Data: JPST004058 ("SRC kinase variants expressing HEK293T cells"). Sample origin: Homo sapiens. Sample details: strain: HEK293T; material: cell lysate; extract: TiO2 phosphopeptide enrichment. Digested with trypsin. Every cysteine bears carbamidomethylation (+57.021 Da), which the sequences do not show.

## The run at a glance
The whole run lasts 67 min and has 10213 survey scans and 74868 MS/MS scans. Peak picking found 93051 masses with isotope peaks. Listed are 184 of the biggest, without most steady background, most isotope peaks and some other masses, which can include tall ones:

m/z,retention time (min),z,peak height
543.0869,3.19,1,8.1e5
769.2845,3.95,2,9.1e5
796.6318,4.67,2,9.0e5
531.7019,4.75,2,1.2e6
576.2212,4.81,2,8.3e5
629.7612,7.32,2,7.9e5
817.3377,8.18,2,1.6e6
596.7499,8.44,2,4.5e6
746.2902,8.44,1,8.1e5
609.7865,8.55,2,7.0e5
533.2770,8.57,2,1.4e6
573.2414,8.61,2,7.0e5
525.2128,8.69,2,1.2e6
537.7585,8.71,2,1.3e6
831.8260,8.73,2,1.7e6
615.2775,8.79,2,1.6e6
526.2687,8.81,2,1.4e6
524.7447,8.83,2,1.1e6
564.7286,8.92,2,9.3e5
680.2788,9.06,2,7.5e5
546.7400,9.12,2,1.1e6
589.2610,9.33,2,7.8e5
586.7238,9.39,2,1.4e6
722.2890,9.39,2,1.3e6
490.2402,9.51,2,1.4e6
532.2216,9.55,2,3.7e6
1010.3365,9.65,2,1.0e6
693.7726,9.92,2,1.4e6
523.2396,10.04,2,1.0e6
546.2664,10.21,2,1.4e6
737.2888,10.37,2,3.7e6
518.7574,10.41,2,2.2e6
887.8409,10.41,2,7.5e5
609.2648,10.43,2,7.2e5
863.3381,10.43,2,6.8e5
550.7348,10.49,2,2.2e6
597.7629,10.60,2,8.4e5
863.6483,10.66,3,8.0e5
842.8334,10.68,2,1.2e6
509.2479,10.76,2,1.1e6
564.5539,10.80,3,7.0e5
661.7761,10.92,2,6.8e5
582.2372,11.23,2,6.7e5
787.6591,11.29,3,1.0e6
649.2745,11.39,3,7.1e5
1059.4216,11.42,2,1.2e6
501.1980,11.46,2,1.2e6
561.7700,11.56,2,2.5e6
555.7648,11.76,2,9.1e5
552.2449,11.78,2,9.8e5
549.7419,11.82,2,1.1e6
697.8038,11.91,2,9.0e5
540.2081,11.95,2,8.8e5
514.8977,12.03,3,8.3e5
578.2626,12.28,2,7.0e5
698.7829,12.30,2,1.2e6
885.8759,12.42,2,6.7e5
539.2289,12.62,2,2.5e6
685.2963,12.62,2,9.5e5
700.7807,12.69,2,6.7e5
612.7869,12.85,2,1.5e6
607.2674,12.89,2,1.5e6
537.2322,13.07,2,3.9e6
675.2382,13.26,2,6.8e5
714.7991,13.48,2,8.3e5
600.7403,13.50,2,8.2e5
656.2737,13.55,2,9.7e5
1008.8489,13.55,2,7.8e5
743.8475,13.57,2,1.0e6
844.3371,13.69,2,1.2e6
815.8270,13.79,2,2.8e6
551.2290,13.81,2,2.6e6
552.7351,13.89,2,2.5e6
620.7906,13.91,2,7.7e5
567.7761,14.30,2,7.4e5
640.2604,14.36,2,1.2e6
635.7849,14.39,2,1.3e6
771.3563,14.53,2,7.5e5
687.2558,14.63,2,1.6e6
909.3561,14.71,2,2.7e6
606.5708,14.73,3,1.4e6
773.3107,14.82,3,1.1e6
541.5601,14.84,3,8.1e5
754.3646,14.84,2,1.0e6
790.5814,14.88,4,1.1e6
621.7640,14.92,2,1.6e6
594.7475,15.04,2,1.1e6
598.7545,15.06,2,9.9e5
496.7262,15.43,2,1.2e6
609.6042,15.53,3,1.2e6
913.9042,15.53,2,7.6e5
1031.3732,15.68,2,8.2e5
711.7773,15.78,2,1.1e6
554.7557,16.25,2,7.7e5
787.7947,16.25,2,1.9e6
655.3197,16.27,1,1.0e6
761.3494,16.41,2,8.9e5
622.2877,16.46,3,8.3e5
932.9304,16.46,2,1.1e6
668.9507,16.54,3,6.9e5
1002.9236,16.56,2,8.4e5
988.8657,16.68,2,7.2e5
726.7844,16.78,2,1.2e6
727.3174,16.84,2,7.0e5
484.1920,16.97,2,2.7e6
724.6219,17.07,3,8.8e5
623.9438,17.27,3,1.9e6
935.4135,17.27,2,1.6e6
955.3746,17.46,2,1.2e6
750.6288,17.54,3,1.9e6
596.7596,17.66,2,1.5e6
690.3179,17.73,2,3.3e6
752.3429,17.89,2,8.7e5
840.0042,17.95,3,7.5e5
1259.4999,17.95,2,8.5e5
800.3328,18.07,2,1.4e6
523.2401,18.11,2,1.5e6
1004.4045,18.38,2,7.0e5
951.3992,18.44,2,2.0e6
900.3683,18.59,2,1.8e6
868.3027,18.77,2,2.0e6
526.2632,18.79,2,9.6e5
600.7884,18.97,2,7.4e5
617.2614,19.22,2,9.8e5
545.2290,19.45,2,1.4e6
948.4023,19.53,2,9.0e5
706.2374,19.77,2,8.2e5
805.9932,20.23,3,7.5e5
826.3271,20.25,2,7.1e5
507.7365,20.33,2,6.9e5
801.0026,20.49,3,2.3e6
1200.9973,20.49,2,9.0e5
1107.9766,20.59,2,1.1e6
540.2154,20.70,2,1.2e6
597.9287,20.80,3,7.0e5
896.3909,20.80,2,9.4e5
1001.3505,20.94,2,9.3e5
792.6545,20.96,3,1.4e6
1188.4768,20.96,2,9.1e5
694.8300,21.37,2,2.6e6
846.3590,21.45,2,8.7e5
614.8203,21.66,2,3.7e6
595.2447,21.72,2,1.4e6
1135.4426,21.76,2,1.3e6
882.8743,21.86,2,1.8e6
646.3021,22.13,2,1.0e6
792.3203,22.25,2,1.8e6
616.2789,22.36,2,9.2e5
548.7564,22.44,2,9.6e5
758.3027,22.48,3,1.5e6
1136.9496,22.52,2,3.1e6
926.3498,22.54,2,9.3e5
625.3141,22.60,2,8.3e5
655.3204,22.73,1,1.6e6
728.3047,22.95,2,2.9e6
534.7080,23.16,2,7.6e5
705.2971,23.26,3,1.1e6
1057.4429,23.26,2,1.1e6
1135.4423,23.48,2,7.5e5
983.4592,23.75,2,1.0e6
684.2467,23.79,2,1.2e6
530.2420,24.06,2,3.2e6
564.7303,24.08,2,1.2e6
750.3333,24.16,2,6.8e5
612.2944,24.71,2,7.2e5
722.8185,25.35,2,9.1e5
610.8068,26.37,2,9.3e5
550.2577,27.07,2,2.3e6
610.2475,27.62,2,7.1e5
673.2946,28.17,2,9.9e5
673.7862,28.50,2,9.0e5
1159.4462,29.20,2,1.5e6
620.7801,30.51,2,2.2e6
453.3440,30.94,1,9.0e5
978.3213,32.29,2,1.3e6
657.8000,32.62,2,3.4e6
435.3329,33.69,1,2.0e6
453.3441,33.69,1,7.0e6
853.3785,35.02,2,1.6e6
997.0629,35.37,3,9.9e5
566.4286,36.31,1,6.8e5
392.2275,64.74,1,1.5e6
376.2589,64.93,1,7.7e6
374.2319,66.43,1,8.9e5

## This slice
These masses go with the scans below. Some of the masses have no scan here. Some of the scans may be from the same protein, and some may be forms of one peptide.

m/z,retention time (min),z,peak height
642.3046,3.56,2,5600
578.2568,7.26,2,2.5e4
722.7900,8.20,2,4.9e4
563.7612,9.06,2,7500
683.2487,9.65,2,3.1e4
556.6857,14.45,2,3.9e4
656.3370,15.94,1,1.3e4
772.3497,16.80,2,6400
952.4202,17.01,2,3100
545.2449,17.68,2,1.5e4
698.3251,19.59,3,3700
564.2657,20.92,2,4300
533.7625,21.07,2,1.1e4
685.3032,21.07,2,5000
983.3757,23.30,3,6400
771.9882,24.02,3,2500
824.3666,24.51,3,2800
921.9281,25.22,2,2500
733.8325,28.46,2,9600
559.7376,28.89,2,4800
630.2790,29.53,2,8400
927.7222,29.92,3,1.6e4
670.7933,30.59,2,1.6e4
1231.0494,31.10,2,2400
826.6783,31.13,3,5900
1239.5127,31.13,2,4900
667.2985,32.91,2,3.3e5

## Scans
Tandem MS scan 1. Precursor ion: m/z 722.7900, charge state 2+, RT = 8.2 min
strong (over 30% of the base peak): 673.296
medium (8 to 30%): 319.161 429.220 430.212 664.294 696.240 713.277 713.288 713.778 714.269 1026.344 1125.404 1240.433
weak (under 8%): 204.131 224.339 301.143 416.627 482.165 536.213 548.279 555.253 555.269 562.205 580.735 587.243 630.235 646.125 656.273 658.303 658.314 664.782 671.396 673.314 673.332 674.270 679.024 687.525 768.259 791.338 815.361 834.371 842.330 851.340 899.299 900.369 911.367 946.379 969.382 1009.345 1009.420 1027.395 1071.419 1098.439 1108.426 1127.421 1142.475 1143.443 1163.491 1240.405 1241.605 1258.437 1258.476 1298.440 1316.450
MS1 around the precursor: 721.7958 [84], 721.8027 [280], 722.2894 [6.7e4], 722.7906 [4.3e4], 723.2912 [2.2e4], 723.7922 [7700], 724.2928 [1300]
Peak labels: {"714.27": "y5", "1143.44": "y8 +WWG", "674.27": "b4", "1298.44": "b9", "673.33": "y6-H3PO4", "430.21": "y7-H3PO4++", "656.27": "b4-H2O", "713.29": "b5-H2O", "713.78": "p-H2O++"}
Ranked matches: {"DWWWGRS[Phospho]EDK": "60%", "KGAGDGS[Phospho]DEEVDGK with an M+1 precursor": "15%"}
The fragments do not clearly separate these candidates.
Protein: Isoform 6 of Spermatogenesis-associated protein 13 (SPATA13, Q96N96-6) (or a close relative), if the peptide is right

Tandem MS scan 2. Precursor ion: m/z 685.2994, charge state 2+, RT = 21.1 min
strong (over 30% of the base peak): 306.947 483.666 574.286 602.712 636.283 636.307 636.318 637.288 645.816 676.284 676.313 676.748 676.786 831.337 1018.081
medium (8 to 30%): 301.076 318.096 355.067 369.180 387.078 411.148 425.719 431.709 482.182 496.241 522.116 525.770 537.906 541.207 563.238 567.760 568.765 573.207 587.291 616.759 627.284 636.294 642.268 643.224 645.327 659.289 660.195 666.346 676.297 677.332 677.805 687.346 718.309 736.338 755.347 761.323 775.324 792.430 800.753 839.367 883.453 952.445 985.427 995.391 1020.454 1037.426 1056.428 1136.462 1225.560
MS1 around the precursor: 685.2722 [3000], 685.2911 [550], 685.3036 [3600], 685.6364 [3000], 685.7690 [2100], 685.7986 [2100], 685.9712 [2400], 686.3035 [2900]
Peak labels: {"676.31": "y6", "839.37": "y7 +Y", "1056.43": "y9 +CG", "659.29": "y6-NH3", "676.28": "b6-H2O", "676.30": "p-H2O++", "676.79": "p-NH3++"}
Ranked matches: {"[Acetyl]-TGLCGYSAPDMR": "40%"}
Protein: Apolipoprotein F (APOF, Q13790), if the peptide is right

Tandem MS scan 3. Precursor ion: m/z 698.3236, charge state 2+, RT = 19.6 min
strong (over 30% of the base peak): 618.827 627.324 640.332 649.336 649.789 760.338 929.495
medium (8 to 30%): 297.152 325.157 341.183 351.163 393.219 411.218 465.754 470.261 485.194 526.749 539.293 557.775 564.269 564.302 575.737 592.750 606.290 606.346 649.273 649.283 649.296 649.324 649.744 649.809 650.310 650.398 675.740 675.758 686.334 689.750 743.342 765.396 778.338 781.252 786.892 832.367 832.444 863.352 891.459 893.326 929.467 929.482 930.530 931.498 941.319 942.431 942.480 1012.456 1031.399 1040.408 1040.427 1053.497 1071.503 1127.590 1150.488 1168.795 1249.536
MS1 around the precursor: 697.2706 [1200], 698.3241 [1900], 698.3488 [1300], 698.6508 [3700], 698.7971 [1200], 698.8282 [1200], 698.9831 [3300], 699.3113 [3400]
Peak labels: {"606.35": "y6", "832.44": "y8 +PE", "929.50": "y9 +P", "1127.59": "y11 +PT", "564.30": "y11++", "1249.54": "b12", "649.34": "p-H3PO4++"}
Ranked matches: {"TS[Phospho]PTPPESATTVK": "85%", "T[Phospho]SPTPPESATTVK": "15%"}
Localization is not certain.
Protein: Cytospin-B (SPECC1, Q5M775)

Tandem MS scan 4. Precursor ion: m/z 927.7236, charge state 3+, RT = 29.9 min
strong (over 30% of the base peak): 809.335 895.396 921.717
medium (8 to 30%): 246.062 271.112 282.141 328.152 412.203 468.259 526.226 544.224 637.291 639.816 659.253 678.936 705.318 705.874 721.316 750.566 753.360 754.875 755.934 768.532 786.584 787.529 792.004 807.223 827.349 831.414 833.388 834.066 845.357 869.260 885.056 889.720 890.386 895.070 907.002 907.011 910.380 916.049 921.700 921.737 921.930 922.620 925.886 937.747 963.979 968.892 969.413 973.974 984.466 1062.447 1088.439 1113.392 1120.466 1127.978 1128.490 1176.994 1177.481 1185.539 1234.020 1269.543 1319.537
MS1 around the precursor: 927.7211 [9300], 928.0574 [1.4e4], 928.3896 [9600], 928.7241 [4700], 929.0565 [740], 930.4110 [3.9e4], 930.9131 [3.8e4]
Peak labels: -
Ranked matches: no peptide assigned

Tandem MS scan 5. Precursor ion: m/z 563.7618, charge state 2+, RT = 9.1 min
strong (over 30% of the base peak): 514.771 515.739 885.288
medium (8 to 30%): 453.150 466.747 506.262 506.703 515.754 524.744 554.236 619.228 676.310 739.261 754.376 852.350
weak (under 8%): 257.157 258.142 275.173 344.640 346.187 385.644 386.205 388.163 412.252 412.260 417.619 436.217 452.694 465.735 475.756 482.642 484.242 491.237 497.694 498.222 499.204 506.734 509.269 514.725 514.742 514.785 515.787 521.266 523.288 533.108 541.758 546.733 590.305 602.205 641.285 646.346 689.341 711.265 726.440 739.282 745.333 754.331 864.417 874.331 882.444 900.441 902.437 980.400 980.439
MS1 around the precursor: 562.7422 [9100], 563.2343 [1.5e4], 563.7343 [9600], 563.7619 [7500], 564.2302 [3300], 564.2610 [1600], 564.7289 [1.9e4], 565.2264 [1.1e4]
Peak labels: {"275.17": "y2 +QK", "646.35": "y5 +EEI", "739.26": "b6", "852.35": "b7 +I", "980.40": "b8 +Q", "258.14": "y2-NH3", "900.44": "y8-H3PO4", "641.29": "b6-H3PO4", "754.38": "b7-H3PO4", "882.44": "b8-H3PO4", "514.77": "p-H3PO4++"}
Ranked matches: {"KGQS[Phospho]EEIQK": "99%"}
Protein: Large ribosomal subunit protein eL24 (RPL24, P83731)

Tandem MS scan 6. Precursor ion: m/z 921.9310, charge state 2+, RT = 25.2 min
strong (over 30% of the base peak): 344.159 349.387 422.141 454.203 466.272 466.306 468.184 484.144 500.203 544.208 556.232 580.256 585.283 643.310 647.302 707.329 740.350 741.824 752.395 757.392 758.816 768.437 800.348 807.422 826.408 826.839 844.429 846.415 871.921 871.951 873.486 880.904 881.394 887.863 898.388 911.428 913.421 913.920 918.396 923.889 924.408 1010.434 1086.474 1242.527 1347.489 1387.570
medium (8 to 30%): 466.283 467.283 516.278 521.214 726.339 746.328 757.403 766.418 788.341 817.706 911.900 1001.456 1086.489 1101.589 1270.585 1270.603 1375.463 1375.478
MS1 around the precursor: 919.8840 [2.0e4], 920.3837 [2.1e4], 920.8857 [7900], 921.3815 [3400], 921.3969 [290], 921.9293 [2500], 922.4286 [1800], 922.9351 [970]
Peak labels: {"898.39": "y8", "1086.47": "y10 +ST", "1270.59": "y12 +AI", "757.39": "b7", "844.43": "b8 +S", "1101.59": "y11-H3PO4", "454.20": "b4-H2O", "556.23": "b5-NH3", "740.35": "b7-NH3", "826.41": "b8-H2O", "913.42": "p-NH3++", "913.92": "p-NH3++ isotope"}
Ranked matches: {"QNQTTAISTPASS[Phospho]EISK": "50%", "QNQTTAISTPAS[Phospho]SEISK": "30%", "QNQTTAIST[Phospho]PASSEISK": "5%"}
Localization is not certain.
Protein: E3 SUMO-protein ligase RanBP2 (RANBP2, P49792)

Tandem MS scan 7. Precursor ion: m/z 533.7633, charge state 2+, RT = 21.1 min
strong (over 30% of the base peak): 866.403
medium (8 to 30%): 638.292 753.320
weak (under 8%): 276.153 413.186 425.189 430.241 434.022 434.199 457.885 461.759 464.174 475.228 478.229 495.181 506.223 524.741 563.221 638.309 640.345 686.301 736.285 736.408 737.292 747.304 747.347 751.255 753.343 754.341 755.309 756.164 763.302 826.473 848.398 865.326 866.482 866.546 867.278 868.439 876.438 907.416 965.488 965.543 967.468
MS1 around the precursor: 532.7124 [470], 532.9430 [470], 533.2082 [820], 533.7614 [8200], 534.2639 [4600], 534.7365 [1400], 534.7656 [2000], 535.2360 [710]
Peak labels: {"475.23": "y4", "638.29": "y5 +Y", "753.32": "y6 +D", "866.40": "y7 +I", "848.40": "y7-H2O", "425.19": "y7-NH3++", "506.22": "int(IDYN)"}
Ranked matches: {"TVIDYNGER": "99%"}
Protein: Protein disulfide-isomerase (P4HB, P07237)

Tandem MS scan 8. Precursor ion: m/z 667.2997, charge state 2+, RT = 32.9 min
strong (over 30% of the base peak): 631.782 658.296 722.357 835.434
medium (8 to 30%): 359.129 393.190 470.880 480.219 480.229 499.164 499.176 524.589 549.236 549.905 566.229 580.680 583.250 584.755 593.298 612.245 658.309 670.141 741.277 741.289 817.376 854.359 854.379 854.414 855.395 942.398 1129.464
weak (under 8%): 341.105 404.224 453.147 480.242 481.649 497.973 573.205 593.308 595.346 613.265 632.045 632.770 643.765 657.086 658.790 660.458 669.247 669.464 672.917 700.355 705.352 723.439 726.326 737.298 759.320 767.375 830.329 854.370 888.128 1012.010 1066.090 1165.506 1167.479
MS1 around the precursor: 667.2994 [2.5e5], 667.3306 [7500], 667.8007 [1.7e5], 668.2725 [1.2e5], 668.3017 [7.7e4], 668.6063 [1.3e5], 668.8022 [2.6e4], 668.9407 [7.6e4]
Peak labels: {"393.19": "y3 +SMR", "480.22": "y4 +S", "593.31": "y5 +I", "722.36": "y6 +E", "835.43": "y7 +L", "1165.51": "y9 +SY[Phospho]", "583.25": "y9++", "631.78": "y10++ +P", "499.16": "b4", "612.25": "b5 +L", "741.29": "b6 +E", "854.37": "b7 +I", "658.30": "p-H2O++", "658.79": "p-NH3++"}
Ranked matches: {"APSY[Phospho]LEISSMR": "99%"}
Protein: General transcription factor II-I (GTF2I, P78347)

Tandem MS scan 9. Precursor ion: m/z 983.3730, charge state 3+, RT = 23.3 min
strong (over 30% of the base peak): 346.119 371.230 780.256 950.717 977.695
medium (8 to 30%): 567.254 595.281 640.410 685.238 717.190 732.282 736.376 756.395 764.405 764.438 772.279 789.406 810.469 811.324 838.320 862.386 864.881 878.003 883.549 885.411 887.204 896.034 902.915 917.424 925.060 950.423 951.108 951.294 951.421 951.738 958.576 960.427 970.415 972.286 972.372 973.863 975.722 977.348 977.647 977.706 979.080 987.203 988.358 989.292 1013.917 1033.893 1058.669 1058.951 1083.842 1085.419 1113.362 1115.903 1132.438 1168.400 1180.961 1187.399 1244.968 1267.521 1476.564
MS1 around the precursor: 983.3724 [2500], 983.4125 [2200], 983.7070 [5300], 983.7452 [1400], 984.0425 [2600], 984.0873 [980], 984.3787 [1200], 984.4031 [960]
Peak labels: {"1132.44": "y19++", "685.24": "b6", "772.28": "b7 +S", "972.37": "b9 +LS", "811.32": "y14-H3PO4++", "1244.97": "b22-H3PO4++", "950.72": "p-H3PO4+++", "977.70": "p-NH3+++"}
Ranked matches: {"DDSTHESLSQES[Phospho]ES[Phospho]EEDGIHVDSQK": "25%", "DDSTHESLSQES[Phospho]ESEEDGIHVDS[Phospho]QK": "10%", "DDSTHESLSQESES[Phospho]EEDGIHVDS[Phospho]QK": "10%"}
Localization is not certain.
Protein: RNA polymerase II-associated protein 3 (RPAP3, Q9H6T3), if the peptide is right

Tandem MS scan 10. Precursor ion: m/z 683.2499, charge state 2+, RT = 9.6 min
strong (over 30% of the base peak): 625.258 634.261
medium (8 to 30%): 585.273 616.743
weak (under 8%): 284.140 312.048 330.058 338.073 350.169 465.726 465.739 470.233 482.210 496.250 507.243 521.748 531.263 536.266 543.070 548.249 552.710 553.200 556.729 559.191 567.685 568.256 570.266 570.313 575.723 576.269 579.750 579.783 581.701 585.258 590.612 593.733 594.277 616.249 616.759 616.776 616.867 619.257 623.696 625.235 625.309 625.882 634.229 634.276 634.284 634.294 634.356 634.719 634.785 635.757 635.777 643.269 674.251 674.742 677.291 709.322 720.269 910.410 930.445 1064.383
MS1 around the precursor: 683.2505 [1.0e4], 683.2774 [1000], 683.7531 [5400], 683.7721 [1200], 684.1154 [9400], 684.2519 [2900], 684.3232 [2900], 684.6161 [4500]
Peak labels: {"548.25": "y5", "677.29": "y6 +E", "930.45": "y8 +PR", "465.73": "y8++", "507.24": "y9-H3PO4++", "338.07": "b3-H3PO4", "720.27": "b6-H3PO4", "1064.38": "b9-H3PO4", "634.26": "p-H3PO4++", "674.25": "p-H2O++", "674.74": "p-NH3++", "470.23": "int(PRES)"}
Ranked matches: {"S[Phospho]ST[Phospho]PRESPCGK": "75%", "SS[Phospho]T[Phospho]PRESPCGK": "15%"}
Localization is not certain.
Protein: E3 SUMO-protein ligase RanBP2 (RANBP2, P49792) (or a close relative)

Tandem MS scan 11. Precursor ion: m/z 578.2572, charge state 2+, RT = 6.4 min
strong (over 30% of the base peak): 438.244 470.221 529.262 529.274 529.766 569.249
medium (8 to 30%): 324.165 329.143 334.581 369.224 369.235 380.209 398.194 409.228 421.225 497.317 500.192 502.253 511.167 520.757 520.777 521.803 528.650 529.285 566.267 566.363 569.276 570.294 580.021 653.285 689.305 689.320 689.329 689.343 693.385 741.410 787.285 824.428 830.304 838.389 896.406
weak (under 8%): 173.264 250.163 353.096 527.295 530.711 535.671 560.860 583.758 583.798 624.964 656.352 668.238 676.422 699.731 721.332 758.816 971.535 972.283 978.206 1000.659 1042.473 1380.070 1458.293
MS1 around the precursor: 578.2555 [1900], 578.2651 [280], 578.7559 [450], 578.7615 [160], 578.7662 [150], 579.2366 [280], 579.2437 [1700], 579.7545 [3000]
Peak labels: {"369.22": "y3 +PPR", "838.39": "y7", "470.22": "y8++ +T", "787.29": "b7", "438.24": "y4-H3PO4", "421.23": "y8-H3PO4++", "689.31": "b7-H3PO4", "529.26": "p-H3PO4++", "569.25": "p-H2O++"}
Ranked matches: {"ESTSSKS[Phospho]PPR": "85%"}
Protein: General transcription factor II-I (GTF2I, P78347)

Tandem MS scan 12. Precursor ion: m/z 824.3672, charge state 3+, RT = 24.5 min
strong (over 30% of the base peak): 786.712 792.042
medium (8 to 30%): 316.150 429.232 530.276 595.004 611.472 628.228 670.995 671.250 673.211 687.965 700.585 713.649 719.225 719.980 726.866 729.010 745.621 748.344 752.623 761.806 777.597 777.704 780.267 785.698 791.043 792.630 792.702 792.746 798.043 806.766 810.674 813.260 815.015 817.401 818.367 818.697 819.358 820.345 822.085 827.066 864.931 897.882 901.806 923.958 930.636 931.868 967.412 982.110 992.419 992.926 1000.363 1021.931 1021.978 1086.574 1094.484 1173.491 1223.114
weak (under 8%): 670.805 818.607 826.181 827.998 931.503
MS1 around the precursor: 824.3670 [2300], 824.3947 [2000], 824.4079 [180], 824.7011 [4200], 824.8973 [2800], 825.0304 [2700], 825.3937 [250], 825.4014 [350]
Peak labels: {"628.23": "y5", "1021.93": "y17++", "316.15": "b3 +DSL", "429.23": "b4 +I", "530.28": "b5 +T", "992.42": "y8-H2O", "818.37": "p-H2O+++", "818.70": "p-NH3+++"}
Ranked matches: {"DSLITPHVSRSST[Phospho]PRES[Phospho]PCGK": "15%", "DSLITPHVSRS[Phospho]STPRES[Phospho]PCGK": "10%", "DSLITPHVS[Phospho]RSSTPRES[Phospho]PCGK": "5%", "DSLITPHVSRSS[Phospho]TPRES[Phospho]PCGK": "5%"}
Localization is not certain.
Protein: E3 SUMO-protein ligase RanBP2 (RANBP2, P49792) (or a close relative), if the peptide is right

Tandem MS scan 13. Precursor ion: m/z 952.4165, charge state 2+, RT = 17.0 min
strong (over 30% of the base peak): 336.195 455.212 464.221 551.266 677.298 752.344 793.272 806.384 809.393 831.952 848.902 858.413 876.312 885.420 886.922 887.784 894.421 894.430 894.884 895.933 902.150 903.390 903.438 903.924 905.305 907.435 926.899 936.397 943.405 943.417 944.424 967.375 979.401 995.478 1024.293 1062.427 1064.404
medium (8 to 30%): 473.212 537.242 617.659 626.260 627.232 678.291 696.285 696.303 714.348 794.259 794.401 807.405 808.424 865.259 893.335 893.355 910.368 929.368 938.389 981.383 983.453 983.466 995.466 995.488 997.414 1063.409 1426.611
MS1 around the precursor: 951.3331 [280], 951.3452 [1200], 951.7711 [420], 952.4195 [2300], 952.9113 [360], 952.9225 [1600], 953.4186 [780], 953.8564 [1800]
Peak labels: {"551.27": "y5", "806.38": "y8 +PAS", "907.44": "y9 +T", "910.37": "b8", "997.41": "b9 +S", "793.27": "b7-H2O", "794.26": "b7-NH3", "893.34": "b8-NH3", "979.40": "b9-H2O", "903.44": "p-H3PO4++", "943.42": "p-H2O++"}
Ranked matches: {"QNQTTS[Phospho]AVSTPASSETSK": "25%", "QNQT[Phospho]TSAVSTPASSETSK": "15%", "QNQTT[Phospho]SAVSTPASSETSK": "15%"}
Localization is not certain.
Protein: E3 SUMO-protein ligase RanBP2 (RANBP2, P49792), if the peptide is right

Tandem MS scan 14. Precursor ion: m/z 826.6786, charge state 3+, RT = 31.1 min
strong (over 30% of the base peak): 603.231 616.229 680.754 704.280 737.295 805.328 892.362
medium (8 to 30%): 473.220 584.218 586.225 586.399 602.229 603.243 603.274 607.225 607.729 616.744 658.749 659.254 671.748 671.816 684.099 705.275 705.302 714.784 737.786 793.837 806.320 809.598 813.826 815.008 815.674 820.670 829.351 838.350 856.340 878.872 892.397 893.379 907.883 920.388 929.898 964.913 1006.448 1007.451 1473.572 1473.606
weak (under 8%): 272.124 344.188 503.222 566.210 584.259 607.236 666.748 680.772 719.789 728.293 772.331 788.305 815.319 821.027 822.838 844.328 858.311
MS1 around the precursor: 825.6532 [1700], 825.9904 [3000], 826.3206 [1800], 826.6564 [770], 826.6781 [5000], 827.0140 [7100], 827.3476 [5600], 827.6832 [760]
Peak labels: {"603.23": "y4", "704.28": "y5 +T", "805.33": "y6 +T", "892.36": "y7 +S", "503.22": "y8++ +I", "272.12": "b3 +DGV", "616.23": "b10++", "680.75": "b11++ +E", "1473.57": "b12 +L", "737.30": "b12++", "793.84": "b13++ +I", "788.31": "y6-NH3", "607.23": "b10-H2O++", "671.75": "b11-H2O++", "728.29": "b12-H2O++", "878.87": "b15-H2O++", "929.90": "b16-NH3++", "964.91": "b17-H2O++", "820.67": "p-H2O+++", "607.73": "b10-H2O++ isotope"}
Ranked matches: {"DGVNKDY[Phospho]EETELISTTANY[Phospho]R": "90%"}
Protein: Protein Red (IK, Q13123)

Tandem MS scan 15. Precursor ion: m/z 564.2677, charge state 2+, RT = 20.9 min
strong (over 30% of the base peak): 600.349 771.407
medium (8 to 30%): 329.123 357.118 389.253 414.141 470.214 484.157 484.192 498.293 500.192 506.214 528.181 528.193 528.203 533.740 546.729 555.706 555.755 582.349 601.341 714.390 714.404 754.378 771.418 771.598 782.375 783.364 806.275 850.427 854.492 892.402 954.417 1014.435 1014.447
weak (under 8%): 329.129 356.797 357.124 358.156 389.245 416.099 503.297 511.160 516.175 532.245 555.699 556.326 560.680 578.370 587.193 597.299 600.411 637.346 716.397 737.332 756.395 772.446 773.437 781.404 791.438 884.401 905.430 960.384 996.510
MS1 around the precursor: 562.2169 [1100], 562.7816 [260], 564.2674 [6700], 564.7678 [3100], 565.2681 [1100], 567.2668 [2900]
Peak labels: {"389.25": "y3 +TLR", "503.30": "y4 +N", "600.35": "y5 +P", "714.39": "y6 +N", "771.41": "y7 +G", "1014.44": "y8 +Y[Phospho]", "357.12": "b2 +LY[Phospho]", "414.14": "b3 +G", "528.18": "b4 +N", "754.38": "y7-NH3", "511.16": "b4-NH3", "329.13": "a2", "500.19": "a4", "555.76": "p-NH3++"}
Ranked matches: {"LY[Phospho]GNPNTLR": "99%"}
Protein: Tubulin-specific chaperone C (TBCC, Q15814)

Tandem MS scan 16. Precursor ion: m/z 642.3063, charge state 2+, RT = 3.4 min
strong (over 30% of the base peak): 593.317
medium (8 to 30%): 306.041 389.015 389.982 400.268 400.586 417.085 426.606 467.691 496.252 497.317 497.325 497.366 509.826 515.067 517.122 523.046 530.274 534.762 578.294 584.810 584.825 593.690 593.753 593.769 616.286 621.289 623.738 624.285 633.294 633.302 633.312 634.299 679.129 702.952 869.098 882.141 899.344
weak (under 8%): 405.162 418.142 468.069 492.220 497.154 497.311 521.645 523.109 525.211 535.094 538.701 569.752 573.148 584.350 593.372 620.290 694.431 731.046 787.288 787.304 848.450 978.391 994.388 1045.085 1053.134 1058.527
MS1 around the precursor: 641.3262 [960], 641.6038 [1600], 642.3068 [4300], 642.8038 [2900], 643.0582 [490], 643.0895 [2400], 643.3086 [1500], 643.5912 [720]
Peak labels: {"400.27": "y3 +PRK", "497.32": "y4 +P", "584.35": "y5 +S", "405.16": "b4", "787.29": "b7 +S[Phospho]KS", "694.43": "y6-H2O", "593.32": "p-H3PO4++", "633.29": "p-H2O++"}
Ranked matches: {"ESTSS[Phospho]KSPPRK": "35%", "ESTSSKS[Phospho]PPRK": "25%", "ES[Phospho]TSSKSPPRK": "15%", "ESTS[Phospho]SKSPPRK": "10%"}
Localization is not certain.
Protein: General transcription factor II-I (GTF2I, P78347)

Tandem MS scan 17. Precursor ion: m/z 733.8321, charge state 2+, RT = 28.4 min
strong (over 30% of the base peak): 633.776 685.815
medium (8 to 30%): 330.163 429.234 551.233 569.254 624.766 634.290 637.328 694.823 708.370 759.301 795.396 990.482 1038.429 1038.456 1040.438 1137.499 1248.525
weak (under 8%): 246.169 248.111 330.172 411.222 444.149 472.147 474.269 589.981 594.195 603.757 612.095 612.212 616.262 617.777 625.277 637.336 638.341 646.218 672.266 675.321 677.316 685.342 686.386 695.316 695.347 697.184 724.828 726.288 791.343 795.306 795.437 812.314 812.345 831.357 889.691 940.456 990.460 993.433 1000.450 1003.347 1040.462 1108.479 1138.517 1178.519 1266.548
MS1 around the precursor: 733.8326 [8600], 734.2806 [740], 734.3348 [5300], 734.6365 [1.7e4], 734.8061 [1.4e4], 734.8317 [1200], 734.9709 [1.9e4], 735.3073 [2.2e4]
Peak labels: {"474.27": "y4", "637.33": "y5 +Y", "708.37": "y6 +A", "795.40": "y7 +S", "1038.43": "y8 +Y[Phospho]", "1137.50": "y9 +V", "569.25": "y9++", "1266.55": "y10 +E", "633.78": "y10++", "330.16": "b3 +SIE", "429.23": "b4 +V", "672.27": "b5 +Y[Phospho]", "759.30": "b6 +S", "1248.53": "y10-H2O", "624.77": "y10-H2O++", "411.22": "b4-H2O", "812.31": "b7-H2O", "724.83": "p-H2O++", "472.15": "int(EVY[Phospho])"}
Ranked matches: {"SIEVY[Phospho]SAYNNVK": "99%"}
Protein: ATPase WRNIP1 (WRNIP1, Q96S55)

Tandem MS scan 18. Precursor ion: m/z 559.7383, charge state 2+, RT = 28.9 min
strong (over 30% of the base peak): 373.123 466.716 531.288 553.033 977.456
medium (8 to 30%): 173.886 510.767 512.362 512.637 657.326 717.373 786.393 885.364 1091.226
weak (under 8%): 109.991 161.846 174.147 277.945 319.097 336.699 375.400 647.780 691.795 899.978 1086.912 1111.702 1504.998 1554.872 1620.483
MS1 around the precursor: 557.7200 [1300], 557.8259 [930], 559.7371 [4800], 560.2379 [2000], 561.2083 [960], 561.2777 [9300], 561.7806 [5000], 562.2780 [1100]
Peak labels: {"531.29": "y5", "717.37": "y6 +W"}
Ranked matches: {"GT[Phospho]YWEGGIR": "65%", "GTY[Phospho]WEGGIR": "25%"}
Localization is not certain.
Protein: Arylsulfatase J (ARSJ, Q5FYB0)

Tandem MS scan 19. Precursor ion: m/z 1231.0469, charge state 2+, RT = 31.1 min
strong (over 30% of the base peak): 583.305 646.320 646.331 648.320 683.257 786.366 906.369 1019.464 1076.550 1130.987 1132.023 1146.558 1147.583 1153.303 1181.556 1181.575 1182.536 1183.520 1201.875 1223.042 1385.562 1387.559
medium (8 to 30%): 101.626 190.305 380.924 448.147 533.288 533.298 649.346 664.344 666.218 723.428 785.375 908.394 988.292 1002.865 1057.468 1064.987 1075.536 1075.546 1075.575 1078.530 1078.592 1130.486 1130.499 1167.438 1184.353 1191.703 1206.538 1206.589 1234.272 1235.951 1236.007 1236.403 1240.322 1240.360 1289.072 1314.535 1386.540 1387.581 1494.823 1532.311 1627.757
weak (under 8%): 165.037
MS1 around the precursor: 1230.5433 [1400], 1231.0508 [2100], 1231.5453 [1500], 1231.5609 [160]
Peak labels: {"533.29": "y5", "648.32": "y6 +D", "1075.54": "y10", "1146.56": "y11 +A", "1314.54": "b12", "1385.56": "b13 +A", "646.32": "b6-H3PO4", "1181.56": "p-H3PO4++"}
Ranked matches: {"S[Phospho]LFTSQPSGEAEAPQTTDSPTTK with an M+1 precursor": "40%", "SLFTS[Phospho]QPSGEAEAPQTTDSPTTK with an M+1 precursor": "10%"}
Localization is not certain.
Protein: Inactive tyrosine-protein kinase PEAK1 (PEAK1, Q9H792), if the peptide is right

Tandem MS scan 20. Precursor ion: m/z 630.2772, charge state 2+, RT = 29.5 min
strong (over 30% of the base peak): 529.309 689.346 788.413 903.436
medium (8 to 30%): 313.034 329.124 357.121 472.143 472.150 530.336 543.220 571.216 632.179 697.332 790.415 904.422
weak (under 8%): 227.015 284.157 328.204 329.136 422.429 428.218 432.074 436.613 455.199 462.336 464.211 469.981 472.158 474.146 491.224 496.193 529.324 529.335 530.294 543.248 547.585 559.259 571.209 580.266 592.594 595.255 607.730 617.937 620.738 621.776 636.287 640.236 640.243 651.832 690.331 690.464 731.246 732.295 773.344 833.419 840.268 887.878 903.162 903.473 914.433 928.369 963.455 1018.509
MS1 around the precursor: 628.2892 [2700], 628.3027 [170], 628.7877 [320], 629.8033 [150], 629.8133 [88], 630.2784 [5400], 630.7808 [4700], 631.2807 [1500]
Peak labels: {"529.31": "y5", "689.35": "y6 +C", "788.41": "y7 +V", "903.44": "y8 +D", "357.12": "b2 +Y[Phospho]L", "472.15": "b3 +D", "571.22": "b4 +V", "731.25": "b5 +C", "329.12": "a2", "543.22": "a4"}
Ranked matches: {"Y[Phospho]LDVCPVSAR": "90%"}
Protein: Histone-lysine N-methyltransferase SETD1A (SETD1A, O15047)

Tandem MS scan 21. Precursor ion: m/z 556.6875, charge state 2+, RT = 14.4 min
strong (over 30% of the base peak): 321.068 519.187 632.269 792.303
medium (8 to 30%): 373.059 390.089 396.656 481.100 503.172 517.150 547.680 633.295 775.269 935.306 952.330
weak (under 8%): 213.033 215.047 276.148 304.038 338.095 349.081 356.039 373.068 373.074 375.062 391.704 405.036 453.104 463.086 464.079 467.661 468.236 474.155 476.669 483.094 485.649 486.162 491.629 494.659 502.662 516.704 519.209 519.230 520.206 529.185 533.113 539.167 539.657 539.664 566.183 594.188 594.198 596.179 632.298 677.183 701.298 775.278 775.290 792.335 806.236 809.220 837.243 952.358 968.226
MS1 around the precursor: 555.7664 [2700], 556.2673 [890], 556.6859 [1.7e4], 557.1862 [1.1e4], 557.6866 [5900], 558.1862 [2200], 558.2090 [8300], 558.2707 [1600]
Peak labels: {"519.19": "y3 +Y[Phospho]EK", "632.27": "y4 +I", "792.30": "y5 +C", "396.66": "y5++", "952.33": "y6 +C", "476.67": "y6++", "321.07": "b2 +CC", "481.10": "b3 +C", "594.19": "b4 +I", "775.27": "y5-NH3", "935.31": "y6-NH3", "467.66": "y6-H2O++", "463.09": "b3-H2O", "453.10": "a3", "547.68": "p-H2O++", "486.16": "int(IY[Phospho]E)", "517.15": "int(CIY[Phospho])", "677.18": "int(CCIY[Phospho])"}
Ranked matches: {"CCCIY[Phospho]EK": "95%"}
Protein: E3 ubiquitin-protein ligase PPP1R11 (PPP1R11, O60927)

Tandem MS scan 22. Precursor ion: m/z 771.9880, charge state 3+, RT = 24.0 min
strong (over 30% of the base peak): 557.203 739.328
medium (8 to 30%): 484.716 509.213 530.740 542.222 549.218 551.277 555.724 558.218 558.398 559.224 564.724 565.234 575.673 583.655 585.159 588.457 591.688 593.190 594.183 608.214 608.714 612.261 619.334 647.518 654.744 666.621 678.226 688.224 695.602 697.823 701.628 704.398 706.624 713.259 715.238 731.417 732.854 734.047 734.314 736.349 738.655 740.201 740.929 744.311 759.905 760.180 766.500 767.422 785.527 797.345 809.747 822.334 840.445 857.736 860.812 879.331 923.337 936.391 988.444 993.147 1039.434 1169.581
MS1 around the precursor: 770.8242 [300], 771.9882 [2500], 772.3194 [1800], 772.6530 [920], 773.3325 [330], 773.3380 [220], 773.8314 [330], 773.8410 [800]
Peak labels: {"565.23": "y4", "822.33": "y6 +EQ", "608.21": "y9++ +S[Phospho]PE", "879.33": "y14++", "559.22": "y9-H3PO4++", "484.72": "b9-H2O++", "697.82": "b13-H3PO4++", "739.33": "p-H3PO4+++", "608.71": "y9++ isotope"}
Ranked matches: {"KAEDIENDALS[Phospho]PEEQEECK": "60%"}
Protein: E3 SUMO-protein ligase RanBP2 (RANBP2, P49792), if the peptide is right

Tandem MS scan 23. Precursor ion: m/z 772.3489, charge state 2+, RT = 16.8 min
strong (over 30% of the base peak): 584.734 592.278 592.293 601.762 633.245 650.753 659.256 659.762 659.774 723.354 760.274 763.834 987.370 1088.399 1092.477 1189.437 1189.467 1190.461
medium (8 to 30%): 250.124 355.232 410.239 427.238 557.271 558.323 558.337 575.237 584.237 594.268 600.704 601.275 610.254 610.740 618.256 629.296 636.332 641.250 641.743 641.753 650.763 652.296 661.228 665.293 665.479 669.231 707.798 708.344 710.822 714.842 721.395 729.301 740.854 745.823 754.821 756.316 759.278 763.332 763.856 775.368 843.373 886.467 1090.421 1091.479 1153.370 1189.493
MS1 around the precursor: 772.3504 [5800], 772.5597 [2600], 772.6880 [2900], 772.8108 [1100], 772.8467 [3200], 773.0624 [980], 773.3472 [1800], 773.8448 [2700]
Peak labels: {"592.28": "y5", "759.28": "y6 +S[Phospho]", "987.37": "y8 +NN", "1088.40": "y9 +T", "1189.47": "y10 +T", "659.26": "y11++ +Q", "355.23": "b3 +LLQ", "1091.48": "y10-H3PO4", "650.75": "y11-NH3++", "723.35": "p-H3PO4++", "763.33": "p-H2O++", "763.83": "p-NH3++"}
Ranked matches: {"LLQTTNNS[Phospho]PM[Oxidation]NSK": "99%"}
Protein: GTP-binding protein 1 (GTPBP1, O00178)

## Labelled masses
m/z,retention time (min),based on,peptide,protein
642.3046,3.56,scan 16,ESTSS[Phospho]KSPPRK (site uncertain),GTF2I
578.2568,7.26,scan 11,ESTSSKS[Phospho]PPR,GTF2I
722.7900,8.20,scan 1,DWWWGRS[Phospho]EDK (uncertain),"SPATA13 (or a close relative), if the peptide is right"
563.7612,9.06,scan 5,KGQS[Phospho]EEIQK,RPL24
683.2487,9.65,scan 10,S[Phospho]ST[Phospho]PRESPCGK (site uncertain),RANBP2 (or a close relative)
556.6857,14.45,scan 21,CCCIY[Phospho]EK,PPP1R11
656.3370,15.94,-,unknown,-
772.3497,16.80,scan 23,LLQTTNNS[Phospho]PM[Oxidation]NSK,GTPBP1
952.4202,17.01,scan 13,QNQTTS[Phospho]AVSTPASSETSK (only a guess),"RANBP2, if the peptide is right"
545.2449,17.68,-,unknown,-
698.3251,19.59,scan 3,TS[Phospho]PTPPESATTVK (site uncertain),SPECC1
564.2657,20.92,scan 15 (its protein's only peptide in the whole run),LY[Phospho]GNPNTLR,TBCC (rests on one peptide)
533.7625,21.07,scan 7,TVIDYNGER,P4HB
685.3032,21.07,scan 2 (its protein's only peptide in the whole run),[Acetyl]-TGLCGYSAPDMR (only a guess),"APOF, if the peptide is right (rests on one peptide)"
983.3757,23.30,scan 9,DDSTHESLSQES[Phospho]ES[Phospho]EEDGIHVDSQK (only a guess),"RPAP3, if the peptide is right"
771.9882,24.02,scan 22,KAEDIENDALS[Phospho]PEEQEECK (uncertain),"RANBP2, if the peptide is right"
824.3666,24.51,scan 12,DSLITPHVSRSST[Phospho]PRES[Phospho]PCGK (only a guess),"RANBP2 (or a close relative), if the peptide is right"
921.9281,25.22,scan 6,QNQTTAISTPASS[Phospho]EISK (site uncertain),RANBP2
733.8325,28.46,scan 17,SIEVY[Phospho]SAYNNVK,WRNIP1
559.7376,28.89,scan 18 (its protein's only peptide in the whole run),GT[Phospho]YWEGGIR (site uncertain),ARSJ (rests on one peptide)
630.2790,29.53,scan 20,Y[Phospho]LDVCPVSAR,SETD1A
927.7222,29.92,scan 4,unknown,-
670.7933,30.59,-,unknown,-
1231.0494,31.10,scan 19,S[Phospho]LFTSQPSGEAEAPQTTDSPTTK with an M+1 precursor (only a guess),"PEAK1, if the peptide is right"
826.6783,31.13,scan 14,DGVNKDY[Phospho]EETELISTTANY[Phospho]R,IK
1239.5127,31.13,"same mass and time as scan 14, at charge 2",DGVNKDY[Phospho]EETELISTTANY[Phospho]R,IK
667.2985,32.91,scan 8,APSY[Phospho]LEISSMR,GTF2I

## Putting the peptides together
- Scans 6 and 10: 2 peptides of E3 SUMO-protein ligase RanBP2 (RANBP2, P49792). These scans cover residues 1753-1769 and 2456-2466 of its 3224 residues. 1 of the peptides could also come from a close relative. Scans 12, 13 and 22 may belong here too.
- Scans 8, 11 and 16: 3 peptides of General transcription factor II-I (GTF2I, P78347). These scans cover residues 817-827 and 917-927 of its 998 residues.